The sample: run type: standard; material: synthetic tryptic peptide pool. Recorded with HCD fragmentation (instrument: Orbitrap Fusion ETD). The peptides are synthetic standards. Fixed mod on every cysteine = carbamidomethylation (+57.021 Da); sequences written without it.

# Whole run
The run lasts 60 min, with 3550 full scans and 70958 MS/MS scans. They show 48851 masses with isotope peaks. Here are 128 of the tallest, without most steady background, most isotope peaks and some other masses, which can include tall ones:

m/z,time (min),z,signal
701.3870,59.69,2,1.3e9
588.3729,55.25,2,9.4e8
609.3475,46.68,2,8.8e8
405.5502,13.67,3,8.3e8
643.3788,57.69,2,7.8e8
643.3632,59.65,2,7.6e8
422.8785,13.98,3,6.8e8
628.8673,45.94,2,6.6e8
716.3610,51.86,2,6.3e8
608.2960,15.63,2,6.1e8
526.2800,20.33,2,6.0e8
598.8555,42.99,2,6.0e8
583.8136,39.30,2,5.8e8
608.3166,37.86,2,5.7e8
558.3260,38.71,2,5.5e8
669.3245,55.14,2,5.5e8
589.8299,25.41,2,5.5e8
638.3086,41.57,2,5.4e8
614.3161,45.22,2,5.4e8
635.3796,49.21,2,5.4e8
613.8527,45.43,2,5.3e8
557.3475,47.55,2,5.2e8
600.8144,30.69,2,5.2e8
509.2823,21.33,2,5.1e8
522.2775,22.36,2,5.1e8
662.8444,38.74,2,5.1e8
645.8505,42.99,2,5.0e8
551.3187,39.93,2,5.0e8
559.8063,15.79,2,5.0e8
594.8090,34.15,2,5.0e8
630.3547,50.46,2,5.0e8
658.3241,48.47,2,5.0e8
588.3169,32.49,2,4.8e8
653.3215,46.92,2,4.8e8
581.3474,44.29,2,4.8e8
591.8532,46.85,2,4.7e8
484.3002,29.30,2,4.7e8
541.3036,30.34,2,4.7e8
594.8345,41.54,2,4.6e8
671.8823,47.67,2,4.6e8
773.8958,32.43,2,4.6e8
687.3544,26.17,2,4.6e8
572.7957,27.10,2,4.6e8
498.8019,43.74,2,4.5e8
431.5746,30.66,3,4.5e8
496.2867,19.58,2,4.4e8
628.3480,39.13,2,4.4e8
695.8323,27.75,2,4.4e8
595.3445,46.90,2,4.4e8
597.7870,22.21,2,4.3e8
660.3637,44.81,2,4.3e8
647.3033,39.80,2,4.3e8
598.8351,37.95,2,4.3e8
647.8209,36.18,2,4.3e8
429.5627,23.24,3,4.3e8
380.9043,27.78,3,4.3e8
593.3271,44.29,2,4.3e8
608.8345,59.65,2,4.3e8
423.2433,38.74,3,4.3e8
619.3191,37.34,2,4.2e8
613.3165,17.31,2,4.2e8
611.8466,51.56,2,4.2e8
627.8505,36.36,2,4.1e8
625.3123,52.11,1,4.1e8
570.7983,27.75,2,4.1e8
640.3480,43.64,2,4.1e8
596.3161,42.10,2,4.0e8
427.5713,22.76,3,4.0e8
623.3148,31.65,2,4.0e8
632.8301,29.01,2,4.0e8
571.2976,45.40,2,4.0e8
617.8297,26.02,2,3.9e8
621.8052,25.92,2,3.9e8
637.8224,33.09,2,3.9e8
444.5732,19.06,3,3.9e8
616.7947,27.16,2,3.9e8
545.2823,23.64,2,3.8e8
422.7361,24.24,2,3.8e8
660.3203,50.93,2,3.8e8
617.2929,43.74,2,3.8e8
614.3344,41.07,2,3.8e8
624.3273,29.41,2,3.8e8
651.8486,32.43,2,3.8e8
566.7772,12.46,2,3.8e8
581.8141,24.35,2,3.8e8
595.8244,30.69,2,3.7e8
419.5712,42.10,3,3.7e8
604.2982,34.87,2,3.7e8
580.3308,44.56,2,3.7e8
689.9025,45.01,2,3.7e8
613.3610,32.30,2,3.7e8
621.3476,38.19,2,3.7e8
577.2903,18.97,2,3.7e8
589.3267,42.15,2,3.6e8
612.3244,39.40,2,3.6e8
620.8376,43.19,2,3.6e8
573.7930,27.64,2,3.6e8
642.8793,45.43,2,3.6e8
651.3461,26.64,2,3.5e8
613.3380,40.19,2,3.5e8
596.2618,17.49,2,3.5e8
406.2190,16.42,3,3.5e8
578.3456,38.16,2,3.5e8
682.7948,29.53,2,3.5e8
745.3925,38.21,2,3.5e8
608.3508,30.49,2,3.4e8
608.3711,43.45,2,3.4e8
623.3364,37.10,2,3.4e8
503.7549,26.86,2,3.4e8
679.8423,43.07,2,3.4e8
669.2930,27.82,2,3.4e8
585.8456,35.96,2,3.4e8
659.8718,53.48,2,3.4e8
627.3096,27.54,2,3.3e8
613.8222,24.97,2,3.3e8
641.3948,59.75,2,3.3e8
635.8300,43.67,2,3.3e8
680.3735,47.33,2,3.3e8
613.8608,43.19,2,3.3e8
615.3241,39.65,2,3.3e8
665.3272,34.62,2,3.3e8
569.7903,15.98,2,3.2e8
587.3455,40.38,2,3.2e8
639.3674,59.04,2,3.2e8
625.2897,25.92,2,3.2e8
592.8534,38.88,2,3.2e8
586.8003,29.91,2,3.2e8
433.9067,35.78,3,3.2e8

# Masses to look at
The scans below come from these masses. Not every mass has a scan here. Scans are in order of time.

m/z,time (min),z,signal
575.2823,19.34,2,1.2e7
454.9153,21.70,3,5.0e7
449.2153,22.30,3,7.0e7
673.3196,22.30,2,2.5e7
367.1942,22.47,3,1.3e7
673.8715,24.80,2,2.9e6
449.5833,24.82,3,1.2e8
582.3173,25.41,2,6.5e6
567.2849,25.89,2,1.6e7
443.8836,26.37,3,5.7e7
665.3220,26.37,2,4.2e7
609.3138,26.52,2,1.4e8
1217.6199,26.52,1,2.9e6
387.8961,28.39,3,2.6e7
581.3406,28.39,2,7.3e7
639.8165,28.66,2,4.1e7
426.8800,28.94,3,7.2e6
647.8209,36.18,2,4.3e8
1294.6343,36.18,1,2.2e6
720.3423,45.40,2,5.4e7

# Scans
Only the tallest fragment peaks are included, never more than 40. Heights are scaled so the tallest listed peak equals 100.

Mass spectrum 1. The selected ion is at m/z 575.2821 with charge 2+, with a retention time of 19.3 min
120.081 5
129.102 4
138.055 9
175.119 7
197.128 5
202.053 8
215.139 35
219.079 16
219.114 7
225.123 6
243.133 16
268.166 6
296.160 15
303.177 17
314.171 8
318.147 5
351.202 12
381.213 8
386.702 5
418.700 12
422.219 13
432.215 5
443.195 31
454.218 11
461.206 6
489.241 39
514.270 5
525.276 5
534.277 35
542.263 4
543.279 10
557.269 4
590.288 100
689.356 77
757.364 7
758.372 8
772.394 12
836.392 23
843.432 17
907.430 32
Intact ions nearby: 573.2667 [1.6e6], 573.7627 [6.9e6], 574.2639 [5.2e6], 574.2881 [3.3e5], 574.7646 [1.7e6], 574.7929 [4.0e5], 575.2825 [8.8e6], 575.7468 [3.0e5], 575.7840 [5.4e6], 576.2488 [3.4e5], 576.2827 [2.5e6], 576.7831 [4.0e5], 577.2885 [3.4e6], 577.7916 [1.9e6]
Labelled peaks:
* 175.119 = y1+
* 303.177 = y2+
* 432.215 = y3+
* 489.241 = y4+
* 590.288 = y5+
* 689.356 = y6+
* 836.392 = y7+
* 418.700 = y7++
* 907.430 = y8+
* 454.218 = y8++
* 243.133 = b2+
* 314.171 = b3+
* 461.206 = b4+
* 772.394 = y7-CH4SO+
* 386.702 = y7-CH4SO++
* 843.432 = y8-CH4SO+
* 422.219 = y8-CH4SO++
* 225.123 = b2-H2O+
* 296.160 = b3-H2O+
* 443.195 = b4-H2O+
* 542.263 = b5-H2O+
* 215.139 = a2+
* 543.279 = p-CH4SO++
* 219.079 = int AM[Oxidation]
* 318.147 = int AM[Oxidation]V
Rank 1: ELAM[Oxidation]VTGEQR
Probability: 99%

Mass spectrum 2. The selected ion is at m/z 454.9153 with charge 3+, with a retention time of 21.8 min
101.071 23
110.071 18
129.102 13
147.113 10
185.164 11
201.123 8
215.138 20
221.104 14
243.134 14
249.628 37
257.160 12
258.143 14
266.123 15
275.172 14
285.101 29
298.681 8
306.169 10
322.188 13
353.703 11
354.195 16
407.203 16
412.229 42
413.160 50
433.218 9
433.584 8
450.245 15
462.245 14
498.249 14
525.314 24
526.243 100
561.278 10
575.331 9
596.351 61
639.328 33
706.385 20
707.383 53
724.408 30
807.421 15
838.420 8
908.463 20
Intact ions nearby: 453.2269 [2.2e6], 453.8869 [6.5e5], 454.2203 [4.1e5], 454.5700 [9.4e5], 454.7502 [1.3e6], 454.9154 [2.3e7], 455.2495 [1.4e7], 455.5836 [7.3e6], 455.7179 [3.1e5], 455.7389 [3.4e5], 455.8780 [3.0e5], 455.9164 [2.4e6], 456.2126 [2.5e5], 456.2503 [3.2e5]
Labelled peaks:
* 147.113 = y1+
* 275.172 = y2+
* 412.229 = y3+
* 525.314 = y4+
* 596.351 = y5+
* 298.681 = y5++
* 724.408 = y6+
* 285.101 = b2+
* 413.160 = b3+
* 526.243 = b4+
* 639.328 = b5+
* 838.420 = b7+
* 129.102 = y1-H2O+
* 257.160 = y2-H2O+
* 258.143 = y2-NH3+
* 707.383 = y6-NH3+
* 354.195 = y6-NH3++
* 221.104 = b2-CH4SO+
* 462.245 = b4-CH4SO+
* 575.331 = b5-CH4SO+
* 498.249 = a4+
* 433.584 = p-CH4SO+++
* 266.123 = int HQ
* 322.188 = int ALH
* 450.245 = int QALH
* 101.071 = imm(Q)
* 110.071 = imm(H)
Rank 1: M[Oxidation]HQLLQALHQK
Probability: 99%

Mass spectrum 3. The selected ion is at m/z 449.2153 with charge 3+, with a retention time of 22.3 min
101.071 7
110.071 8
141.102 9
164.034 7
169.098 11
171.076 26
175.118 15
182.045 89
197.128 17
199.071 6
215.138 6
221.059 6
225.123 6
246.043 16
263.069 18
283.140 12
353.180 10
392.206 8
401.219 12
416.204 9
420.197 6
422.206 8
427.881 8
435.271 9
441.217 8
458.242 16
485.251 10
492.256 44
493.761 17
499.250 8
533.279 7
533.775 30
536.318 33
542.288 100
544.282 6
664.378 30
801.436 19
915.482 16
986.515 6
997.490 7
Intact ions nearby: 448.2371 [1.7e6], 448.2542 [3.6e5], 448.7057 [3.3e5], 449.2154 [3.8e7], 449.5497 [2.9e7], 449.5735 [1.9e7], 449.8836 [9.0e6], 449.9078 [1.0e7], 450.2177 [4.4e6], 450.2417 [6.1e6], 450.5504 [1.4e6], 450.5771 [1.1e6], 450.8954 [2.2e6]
Labelled peaks:
* 175.118 = y1+
* 435.271 = y3+
* 536.318 = y4+
* 664.378 = y5+
* 801.436 = y6+
* 401.219 = y6++
* 915.482 = y7+
* 458.242 = y7++
* 986.515 = y8+
* 493.761 = y8++
* 542.288 = y9++
* 263.069 = b2+
* 485.251 = y8-NH3++
* 533.279 = y9-H2O++
* 533.775 = y9-NH3++
* 199.071 = b2-CH4SO+
* 427.881 = p-CH4SO+++
* 141.102 = int PA-CO
* 169.098 = int PA
* 283.140 = int PAN
* 420.197 = int PANH
* 101.071 = imm(Q)
* 110.071 = imm(H)
Rank 1: DM[Oxidation]PANHQTFLR
Probability: 99%

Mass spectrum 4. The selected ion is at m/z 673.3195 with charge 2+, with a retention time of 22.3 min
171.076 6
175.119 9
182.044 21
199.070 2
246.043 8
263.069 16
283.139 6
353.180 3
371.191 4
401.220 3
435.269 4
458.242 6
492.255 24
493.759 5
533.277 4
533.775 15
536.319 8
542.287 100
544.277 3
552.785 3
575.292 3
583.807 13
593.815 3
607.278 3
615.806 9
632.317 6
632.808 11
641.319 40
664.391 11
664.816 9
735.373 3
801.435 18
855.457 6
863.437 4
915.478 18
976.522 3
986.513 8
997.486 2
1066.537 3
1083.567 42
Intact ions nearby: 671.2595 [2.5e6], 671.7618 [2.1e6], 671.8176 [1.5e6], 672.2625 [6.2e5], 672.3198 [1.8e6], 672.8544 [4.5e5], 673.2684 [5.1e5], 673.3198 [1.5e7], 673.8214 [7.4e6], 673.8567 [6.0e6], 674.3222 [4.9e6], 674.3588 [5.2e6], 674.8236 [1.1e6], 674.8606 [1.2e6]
The same neutral mass as scan 3, in a different charge state and at about the same time. Shared peaks include that scan's y4+, y6+, y6++, y7+, y7++, y8+, y8++ and y9++.
Labelled peaks:
* 175.119 = y1+
* 435.269 = y3+
* 536.319 = y4+
* 801.435 = y6+
* 401.220 = y6++
* 915.478 = y7+
* 458.242 = y7++
* 986.513 = y8+
* 493.759 = y8++
* 1083.567 = y9+
* 542.287 = y9++
* 615.806 = y10++
* 263.069 = b2+
* 1066.537 = y9-NH3+
* 533.277 = y9-H2O++
* 533.775 = y9-NH3++
* 583.807 = y10-CH4SO++
* 199.070 = b2-CH4SO+
* 641.319 = p-CH4SO++
* 283.139 = int PAN
Rank 1: DM[Oxidation]PANHQTFLR
Probability: 99%
Likely also present: EIQLQKDPGYR (2+), giving b3+ 371.191, y4+ 492.255, y5+ 607.278, y6+ 735.373, b7+ 855.457, y7+ 863.437, y8+ 976.522

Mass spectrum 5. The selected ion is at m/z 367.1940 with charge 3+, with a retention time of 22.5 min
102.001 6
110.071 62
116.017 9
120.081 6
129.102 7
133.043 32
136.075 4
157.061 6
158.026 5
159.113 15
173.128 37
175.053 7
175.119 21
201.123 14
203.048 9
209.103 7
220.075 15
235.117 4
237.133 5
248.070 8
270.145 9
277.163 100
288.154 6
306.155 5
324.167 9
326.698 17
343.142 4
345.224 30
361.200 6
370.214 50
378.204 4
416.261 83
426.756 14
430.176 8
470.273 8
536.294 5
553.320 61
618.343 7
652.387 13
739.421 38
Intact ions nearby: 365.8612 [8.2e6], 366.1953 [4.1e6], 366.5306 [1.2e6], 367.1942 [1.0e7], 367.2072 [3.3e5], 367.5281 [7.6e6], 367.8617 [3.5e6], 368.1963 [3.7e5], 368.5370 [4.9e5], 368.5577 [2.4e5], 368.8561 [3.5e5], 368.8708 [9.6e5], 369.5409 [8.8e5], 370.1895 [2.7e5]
Labelled peaks:
* 175.119 = y1+
* 345.224 = y3+
* 416.261 = y4+
* 553.320 = y5+
* 277.163 = y5++
* 652.387 = y6+
* 326.698 = y6++
* 739.421 = y7+
* 370.214 = y7++
* 426.756 = y8++
* 470.273 = y9++
* 248.070 = b2+
* 536.294 = y5-NH3+
* 343.142 = b3-H2O+
* 430.176 = b4-H2O+
* 133.043 = a1+
* 220.075 = a2+
* 173.128 = int SL-CO
* 201.123 = int SL
* 209.103 = int HA
* 237.133 = int VH
* 270.145 = int SLS-H2O
* 288.154 = int SLS
* 306.155 = int SVH-H2O
* 324.167 = int SVH
* 110.071 = imm(H)
Rank 1: CSLSVHAGIR
Probability: 99%

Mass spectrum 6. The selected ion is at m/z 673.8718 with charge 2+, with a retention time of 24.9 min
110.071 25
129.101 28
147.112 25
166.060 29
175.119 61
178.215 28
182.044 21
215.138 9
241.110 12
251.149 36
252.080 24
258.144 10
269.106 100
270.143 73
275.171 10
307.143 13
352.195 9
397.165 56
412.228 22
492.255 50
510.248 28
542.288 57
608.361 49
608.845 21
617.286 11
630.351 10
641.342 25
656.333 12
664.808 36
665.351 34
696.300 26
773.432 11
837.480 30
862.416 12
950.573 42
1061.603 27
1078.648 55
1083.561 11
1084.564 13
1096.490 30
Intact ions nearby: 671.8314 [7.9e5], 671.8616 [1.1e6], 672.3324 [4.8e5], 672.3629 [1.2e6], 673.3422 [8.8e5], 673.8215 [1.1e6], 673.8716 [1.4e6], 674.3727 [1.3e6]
Relative to scan 2, the neutral mass is about 16.00 Da lighter. The peaks in common include that scan's y1+, y2+ and y3+. Moved by the same mass: that scan's b2+ to 269.106, b3+ to 397.165, b4+ to 510.248.
Labelled peaks:
* 147.112 = y1+
* 275.171 = y2+
* 412.228 = y3+
* 837.480 = y7+
* 950.573 = y8+
* 1078.648 = y9+
* 608.361 = y10++
* 269.106 = b2+
* 397.165 = b3+
* 510.248 = b4+
* 129.101 = y1-H2O+
* 258.144 = y2-NH3+
* 1061.603 = y9-NH3+
* 241.110 = a2+
* 665.351 = p-NH3++
* 251.149 = int LH
* 110.071 = imm(H)
Rank 1: MHQLLQALHQK
Probability: 99%

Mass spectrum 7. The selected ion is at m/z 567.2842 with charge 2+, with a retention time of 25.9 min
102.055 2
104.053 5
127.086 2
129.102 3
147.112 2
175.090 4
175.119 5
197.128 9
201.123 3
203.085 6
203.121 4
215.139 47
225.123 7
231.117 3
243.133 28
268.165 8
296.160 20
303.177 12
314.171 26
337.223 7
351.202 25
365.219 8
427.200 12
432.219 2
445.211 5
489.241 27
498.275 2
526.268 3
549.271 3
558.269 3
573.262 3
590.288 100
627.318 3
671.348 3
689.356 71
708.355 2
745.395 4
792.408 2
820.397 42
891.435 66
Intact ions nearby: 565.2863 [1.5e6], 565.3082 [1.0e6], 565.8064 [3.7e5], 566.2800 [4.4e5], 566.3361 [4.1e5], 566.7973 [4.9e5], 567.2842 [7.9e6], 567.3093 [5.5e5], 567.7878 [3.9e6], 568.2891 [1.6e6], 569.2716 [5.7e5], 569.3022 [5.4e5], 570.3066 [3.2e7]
Compared with scan 1, the neutral mass is about 16.00 Da lighter. The peaks in common include scan 1's b2+, b3+, y1+, y2+, y3+, y4+, y5+ and y6+. Shifted by that mass: that scan's b4+ to 445.211, y7+ to 820.397, y8+ to 891.435.
Labelled peaks:
* 175.119 = y1+
* 303.177 = y2+
* 432.219 = y3+
* 489.241 = y4+
* 590.288 = y5+
* 689.356 = y6+
* 820.397 = y7+
* 891.435 = y8+
* 243.133 = b2+
* 314.171 = b3+
* 445.211 = b4+
* 573.262 = y5-NH3+
* 671.348 = y6-H2O+
* 225.123 = b2-H2O+
* 296.160 = b3-H2O+
* 427.200 = b4-H2O+
* 526.268 = b5-H2O+
* 627.318 = b6-H2O+
* 102.055 = a1+
* 215.139 = a2+
* 175.090 = int AM-CO
* 201.123 = int VT
* 203.085 = int AM
* 203.121 = int MV-CO
* 231.117 = int MV
* 104.053 = imm(M)
Rank 1: ELAMVTGEQR
Probability: 99%

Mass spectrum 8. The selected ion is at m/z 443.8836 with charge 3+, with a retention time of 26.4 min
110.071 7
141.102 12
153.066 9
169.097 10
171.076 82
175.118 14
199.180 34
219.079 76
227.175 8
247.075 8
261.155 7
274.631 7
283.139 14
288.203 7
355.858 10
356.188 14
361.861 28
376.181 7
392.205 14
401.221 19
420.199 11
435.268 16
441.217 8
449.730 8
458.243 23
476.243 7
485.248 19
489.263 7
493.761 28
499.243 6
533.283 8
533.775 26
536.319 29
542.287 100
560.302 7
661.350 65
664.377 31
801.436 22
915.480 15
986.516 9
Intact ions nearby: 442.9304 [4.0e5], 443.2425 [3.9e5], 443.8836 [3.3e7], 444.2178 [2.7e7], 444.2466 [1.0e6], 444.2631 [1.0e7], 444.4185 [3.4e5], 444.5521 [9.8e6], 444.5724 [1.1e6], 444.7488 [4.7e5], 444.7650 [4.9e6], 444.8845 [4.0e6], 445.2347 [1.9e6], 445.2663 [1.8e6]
Compared with scan 3, this peptide measures about 16.00 Da lighter. Shared peaks include that scan's y5+, y6+, y6++, y7+, y7++, y8+, y8++ and y9++. Shifted by that mass: that scan's b2+ to 247.075.
Labelled peaks:
* 175.118 = y1+
* 288.203 = y2+
* 435.268 = y3+
* 536.319 = y4+
* 664.377 = y5+
* 801.436 = y6+
* 401.221 = y6++
* 915.480 = y7+
* 458.243 = y7++
* 986.516 = y8+
* 493.761 = y8++
* 542.287 = y9++
* 361.861 = y9+++
* 247.075 = b2+
* 449.730 = y7-NH3++
* 485.248 = y8-NH3++
* 533.283 = y9-H2O++
* 533.775 = y9-NH3++
* 219.079 = a2+
* 141.102 = int PA-CO
* 169.097 = int PA
* 261.155 = int FL
* 283.139 = int PAN
* 420.199 = int PANH
* 110.071 = imm(H)
Rank 1: DMPANHQTFLR
Probability: 99%

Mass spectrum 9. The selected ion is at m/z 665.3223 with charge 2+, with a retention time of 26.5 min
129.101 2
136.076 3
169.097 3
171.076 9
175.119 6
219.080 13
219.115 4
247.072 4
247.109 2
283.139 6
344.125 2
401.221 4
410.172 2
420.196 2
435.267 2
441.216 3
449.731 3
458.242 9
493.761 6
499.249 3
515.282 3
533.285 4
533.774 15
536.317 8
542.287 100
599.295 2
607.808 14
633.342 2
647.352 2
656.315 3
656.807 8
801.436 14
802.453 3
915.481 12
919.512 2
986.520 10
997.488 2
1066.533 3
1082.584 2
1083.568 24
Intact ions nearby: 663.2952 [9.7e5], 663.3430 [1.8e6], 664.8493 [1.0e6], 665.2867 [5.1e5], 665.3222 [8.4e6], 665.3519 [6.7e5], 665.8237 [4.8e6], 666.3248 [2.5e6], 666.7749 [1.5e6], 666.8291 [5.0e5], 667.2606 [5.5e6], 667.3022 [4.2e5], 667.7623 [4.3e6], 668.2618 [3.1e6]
The same neutral mass as scan 8, in a different charge state and at about the same time. Shared peaks include scan 8's y4+, y6+, y6++, y7+, y7++, y8+, y8++ and y9++.
Labelled peaks:
* 175.119 = y1+
* 435.267 = y3+
* 536.317 = y4+
* 801.436 = y6+
* 401.221 = y6++
* 915.481 = y7+
* 458.242 = y7++
* 986.520 = y8+
* 493.761 = y8++
* 1083.568 = y9+
* 542.287 = y9++
* 607.808 = y10++
* 247.072 = b2+
* 344.125 = b3+
* 647.352 = y5-NH3+
* 449.731 = y7-NH3++
* 1066.533 = y9-NH3+
* 533.285 = y9-H2O++
* 533.774 = y9-NH3++
* 599.295 = y10-NH3++
* 219.080 = a2+
* 656.315 = p-H2O++
* 656.807 = p-NH3++
* 169.097 = int PA
* 283.139 = int PAN
* 420.196 = int PANH
* 802.453 = y6+ isotope
Rank 1: DMPANHQTFLR
Probability: 99%

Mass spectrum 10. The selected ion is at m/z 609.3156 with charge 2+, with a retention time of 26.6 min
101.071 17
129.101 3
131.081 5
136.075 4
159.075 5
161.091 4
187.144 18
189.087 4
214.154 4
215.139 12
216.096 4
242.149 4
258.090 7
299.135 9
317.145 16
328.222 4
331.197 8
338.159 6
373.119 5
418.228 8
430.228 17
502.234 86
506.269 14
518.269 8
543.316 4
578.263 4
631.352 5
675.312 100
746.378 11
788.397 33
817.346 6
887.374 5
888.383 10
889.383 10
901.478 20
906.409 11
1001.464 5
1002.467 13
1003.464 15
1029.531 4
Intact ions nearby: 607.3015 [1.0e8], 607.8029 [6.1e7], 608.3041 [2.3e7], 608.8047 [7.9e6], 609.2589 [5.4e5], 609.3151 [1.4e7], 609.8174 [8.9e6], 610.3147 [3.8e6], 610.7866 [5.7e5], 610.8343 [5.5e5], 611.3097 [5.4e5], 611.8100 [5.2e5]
Labelled peaks:
* 331.197 = y3+
* 418.228 = y4+
* 578.263 = y5+
* 675.312 = y6+
* 338.159 = y6++
* 788.397 = y7+
* 901.478 = y8+
* 1029.531 = y9+
* 189.087 = b2+
* 317.145 = b3+
* 430.228 = b4+
* 543.316 = b5+
* 129.101 = y1-H2O+
* 506.269 = y9-H2O++
* 299.135 = b3-H2O+
* 161.091 = a2+
* 214.154 = int QL-CO
* 216.096 = int SQ
* 242.149 = int QL
* 258.090 = int PC
* 101.071 = imm(Q)
Rank 1: TSQLLPCSPSK
Probability: 99%

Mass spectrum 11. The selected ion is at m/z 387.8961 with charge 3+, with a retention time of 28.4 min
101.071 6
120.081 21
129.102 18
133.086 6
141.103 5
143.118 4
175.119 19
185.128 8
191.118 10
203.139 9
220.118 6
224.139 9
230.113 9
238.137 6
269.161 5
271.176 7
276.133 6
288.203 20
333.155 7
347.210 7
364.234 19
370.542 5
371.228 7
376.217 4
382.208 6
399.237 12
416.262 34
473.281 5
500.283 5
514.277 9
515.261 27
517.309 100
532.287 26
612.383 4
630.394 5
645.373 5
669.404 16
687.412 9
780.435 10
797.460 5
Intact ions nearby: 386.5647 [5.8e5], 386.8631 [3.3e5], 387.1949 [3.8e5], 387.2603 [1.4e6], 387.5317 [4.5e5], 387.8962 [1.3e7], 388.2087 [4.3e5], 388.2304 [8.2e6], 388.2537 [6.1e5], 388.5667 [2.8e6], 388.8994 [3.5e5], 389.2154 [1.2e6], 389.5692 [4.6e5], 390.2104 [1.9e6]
Labelled peaks:
* 175.119 = y1+
* 288.203 = y2+
* 416.262 = y3+
* 517.309 = y4+
* 630.394 = y5+
* 687.412 = y6+
* 347.210 = b3+
* 238.137 = b4++
* 532.287 = b5+
* 645.373 = b6+
* 271.176 = y2-NH3+
* 399.237 = y3-NH3+
* 500.283 = y4-NH3+
* 612.383 = y5-H2O+
* 669.404 = y6-H2O+
* 797.460 = y7-H2O+
* 514.277 = b5-H2O+
* 515.261 = b5-NH3+
* 230.113 = int TQ
* 276.133 = int FQ
* 333.155 = int FQG
* 101.071 = imm(Q)
* 120.081 = imm(F)
Rank 1: KAFQGLTQLR
Probability: 99%

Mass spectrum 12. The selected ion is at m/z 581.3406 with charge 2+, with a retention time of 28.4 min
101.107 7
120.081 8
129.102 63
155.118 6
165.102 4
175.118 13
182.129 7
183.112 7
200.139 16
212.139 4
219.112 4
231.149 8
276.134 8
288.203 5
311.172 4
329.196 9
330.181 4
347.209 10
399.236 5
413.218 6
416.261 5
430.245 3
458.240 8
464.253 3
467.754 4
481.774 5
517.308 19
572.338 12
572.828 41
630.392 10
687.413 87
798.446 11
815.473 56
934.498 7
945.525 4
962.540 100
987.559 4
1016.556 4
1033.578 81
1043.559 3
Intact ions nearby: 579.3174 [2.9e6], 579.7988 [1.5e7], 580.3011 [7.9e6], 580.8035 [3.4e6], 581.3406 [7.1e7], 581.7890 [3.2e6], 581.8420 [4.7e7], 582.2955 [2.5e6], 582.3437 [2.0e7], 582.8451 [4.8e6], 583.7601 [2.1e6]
Same neutral mass as scan 11, at another charge and at about the same time. Recurring here: that scan's b3+, y1+, y2+, y3+, y4+, y5+ and y6+.
Labelled peaks:
* 175.118 = y1+
* 288.203 = y2+
* 416.261 = y3+
* 517.308 = y4+
* 630.392 = y5+
* 687.413 = y6+
* 815.473 = y7+
* 962.540 = y8+
* 481.774 = y8++
* 1033.578 = y9+
* 200.139 = b2+
* 347.209 = b3+
* 987.559 = b9+
* 399.236 = y3-NH3+
* 798.446 = y7-NH3+
* 1016.556 = y9-NH3+
* 182.129 = b2-H2O+
* 183.112 = b2-NH3+
* 329.196 = b3-H2O+
* 330.181 = b3-NH3+
* 458.240 = b4-NH3+
* 101.107 = a1+
* 572.338 = p-H2O++
* 572.828 = p-NH3++
* 219.112 = int AF
* 276.134 = int FQ
* 120.081 = imm(F)
Rank 1: KAFQGLTQLR
Probability: 99%

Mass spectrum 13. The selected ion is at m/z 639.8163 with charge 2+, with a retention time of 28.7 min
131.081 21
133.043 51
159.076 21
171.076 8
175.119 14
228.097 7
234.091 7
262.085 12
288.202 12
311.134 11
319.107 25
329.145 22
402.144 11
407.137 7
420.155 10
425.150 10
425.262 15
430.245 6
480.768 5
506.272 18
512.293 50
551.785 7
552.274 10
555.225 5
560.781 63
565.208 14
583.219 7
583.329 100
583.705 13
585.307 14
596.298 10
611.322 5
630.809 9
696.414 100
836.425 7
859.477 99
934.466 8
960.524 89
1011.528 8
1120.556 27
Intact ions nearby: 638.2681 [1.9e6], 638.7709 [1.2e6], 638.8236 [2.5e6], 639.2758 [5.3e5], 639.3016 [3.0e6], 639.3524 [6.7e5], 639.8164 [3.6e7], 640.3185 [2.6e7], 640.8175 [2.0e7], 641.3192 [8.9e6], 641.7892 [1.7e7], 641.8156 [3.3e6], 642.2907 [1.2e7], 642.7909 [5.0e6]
Labelled peaks:
* 175.119 = y1+
* 288.202 = y2+
* 425.262 = y3+
* 512.293 = y4+
* 583.329 = y5+
* 696.414 = y6+
* 859.477 = y7+
* 430.245 = y7++
* 960.524 = y8+
* 480.768 = y8++
* 1120.556 = y9+
* 560.781 = y9++
* 596.298 = y10++
* 159.076 = b2+
* 319.107 = b3+
* 420.155 = b4+
* 583.219 = b5+
* 402.144 = b4-H2O+
* 565.208 = b5-H2O+
* 131.081 = a2+
* 555.225 = a5+
* 630.809 = p-H2O++
* 234.091 = int CT-CO
* 262.085 = int CT
* 407.137 = int CTY-H2O
* 425.150 = int CTY
* 133.043 = imm(C(cam))
Rank 1: SACTYLASHLR
Probability: 99%

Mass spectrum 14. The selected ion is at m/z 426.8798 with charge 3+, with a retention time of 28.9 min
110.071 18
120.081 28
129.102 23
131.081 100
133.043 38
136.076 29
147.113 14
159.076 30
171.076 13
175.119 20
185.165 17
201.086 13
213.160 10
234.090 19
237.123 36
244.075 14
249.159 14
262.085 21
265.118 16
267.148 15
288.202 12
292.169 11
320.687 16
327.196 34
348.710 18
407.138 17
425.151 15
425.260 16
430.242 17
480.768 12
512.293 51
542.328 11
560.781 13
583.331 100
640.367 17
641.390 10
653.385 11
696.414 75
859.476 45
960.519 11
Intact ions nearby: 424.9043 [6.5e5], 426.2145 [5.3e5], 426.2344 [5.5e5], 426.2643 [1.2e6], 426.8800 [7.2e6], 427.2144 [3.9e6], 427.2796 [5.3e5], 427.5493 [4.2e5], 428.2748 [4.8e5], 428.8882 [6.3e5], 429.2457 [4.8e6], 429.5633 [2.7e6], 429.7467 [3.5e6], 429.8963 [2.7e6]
Same neutral mass as scan 13, at another charge and at about the same time. The peaks in common include scan 13's y4+, y5+, y6+, y7+, y7++, y8+, y8++ and y9++.
Labelled peaks:
* 175.119 = y1+
* 288.202 = y2+
* 425.260 = y3+
* 512.293 = y4+
* 583.331 = y5+
* 292.169 = y5++
* 696.414 = y6+
* 348.710 = y6++
* 859.476 = y7+
* 430.242 = y7++
* 960.519 = y8+
* 480.768 = y8++
* 560.781 = y9++
* 159.076 = b2+
* 131.081 = a2+
* 234.090 = int CT-CO
* 237.123 = int TY-CO
* 244.075 = int CT-H2O
* 262.085 = int CT
* 265.118 = int TY
* 407.138 = int CTY-H2O
* 425.151 = int CTY
* 110.071 = imm(H)
* 133.043 = imm(C(cam))
* 136.076 = imm(Y)
Rank 1: SACTYLASHLR
Probability: 99%

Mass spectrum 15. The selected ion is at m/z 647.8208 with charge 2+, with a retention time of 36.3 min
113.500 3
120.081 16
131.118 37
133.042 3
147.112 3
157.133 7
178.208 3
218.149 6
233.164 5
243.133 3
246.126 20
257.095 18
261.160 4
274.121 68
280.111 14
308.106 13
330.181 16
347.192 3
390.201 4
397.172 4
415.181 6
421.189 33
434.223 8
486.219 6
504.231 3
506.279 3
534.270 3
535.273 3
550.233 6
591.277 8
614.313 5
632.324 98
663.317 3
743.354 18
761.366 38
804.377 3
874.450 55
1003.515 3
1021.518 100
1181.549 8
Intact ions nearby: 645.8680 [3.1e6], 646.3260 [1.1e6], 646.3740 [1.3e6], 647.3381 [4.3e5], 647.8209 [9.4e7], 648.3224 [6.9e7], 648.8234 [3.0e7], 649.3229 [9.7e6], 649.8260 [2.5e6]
Labelled peaks:
* 147.112 = y1+
* 218.149 = y2+
* 347.192 = y3+
* 434.223 = y4+
* 535.273 = y5+
* 632.324 = y6+
* 761.366 = y7+
* 874.450 = y8+
* 1021.518 = y9+
* 1181.549 = y10+
* 591.277 = y10++
* 274.121 = b2+
* 421.189 = b3+
* 534.270 = b4+
* 663.317 = b5+
* 614.313 = y6-H2O+
* 743.354 = y7-H2O+
* 1003.515 = y9-H2O+
* 246.126 = a2+
* 506.279 = a4+
* 233.164 = int FL-CO
* 243.133 = int LE
* 261.160 = int FL
* 280.111 = int CF-CO
* 308.106 = int CF
* 390.201 = int FLE
* 415.181 = int EPTS
* 486.219 = int PTSEA
* 550.233 = int CFLE
* 120.081 = imm(F)
* 133.042 = imm(C(cam))
Rank 1: LCFLEPTSEAK
Probability: 99%

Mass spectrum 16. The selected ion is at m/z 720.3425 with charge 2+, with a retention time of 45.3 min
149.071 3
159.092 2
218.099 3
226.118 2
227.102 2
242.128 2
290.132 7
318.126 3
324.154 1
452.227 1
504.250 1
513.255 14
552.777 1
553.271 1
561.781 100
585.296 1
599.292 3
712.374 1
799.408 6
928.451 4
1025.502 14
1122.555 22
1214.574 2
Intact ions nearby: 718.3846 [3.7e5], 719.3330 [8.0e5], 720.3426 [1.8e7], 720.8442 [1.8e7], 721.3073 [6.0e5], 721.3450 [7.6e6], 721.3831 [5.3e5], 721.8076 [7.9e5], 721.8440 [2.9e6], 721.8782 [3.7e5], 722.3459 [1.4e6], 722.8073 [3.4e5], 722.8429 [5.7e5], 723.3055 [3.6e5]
Labelled peaks:
* 452.227 = y3+
* 599.292 = y4+
* 712.374 = y5+
* 799.408 = y6+
* 928.451 = y7+
* 1025.502 = y8+
* 513.255 = y8++
* 1122.555 = y9+
* 561.781 = y9++
* 318.126 = b2+
* 504.250 = y8-H2O++
* 552.777 = y9-H2O++
* 553.271 = y9-NH3++
* 290.132 = a2+
* 227.102 = int PE
* 324.154 = int PPE
* 159.092 = imm(W)
Rank 1: WMPPESIFYNR
Probability: 99%

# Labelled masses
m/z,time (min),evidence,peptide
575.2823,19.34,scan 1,ELAM[Oxidation]VTGEQR
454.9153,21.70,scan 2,M[Oxidation]HQLLQALHQK
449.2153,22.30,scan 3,DM[Oxidation]PANHQTFLR
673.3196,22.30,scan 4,DM[Oxidation]PANHQTFLR
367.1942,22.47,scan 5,CSLSVHAGIR
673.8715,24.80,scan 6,MHQLLQALHQK
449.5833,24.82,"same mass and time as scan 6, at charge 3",MHQLLQALHQK
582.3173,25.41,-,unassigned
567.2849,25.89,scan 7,ELAMVTGEQR
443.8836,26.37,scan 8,DMPANHQTFLR
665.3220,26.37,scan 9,DMPANHQTFLR
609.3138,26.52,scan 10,TSQLLPCSPSK
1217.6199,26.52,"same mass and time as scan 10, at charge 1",TSQLLPCSPSK
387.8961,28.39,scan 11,KAFQGLTQLR
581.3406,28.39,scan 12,KAFQGLTQLR
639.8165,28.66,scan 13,SACTYLASHLR
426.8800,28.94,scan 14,SACTYLASHLR
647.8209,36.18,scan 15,LCFLEPTSEAK
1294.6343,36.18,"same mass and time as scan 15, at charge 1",LCFLEPTSEAK
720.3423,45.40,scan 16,WMPPESIFYNR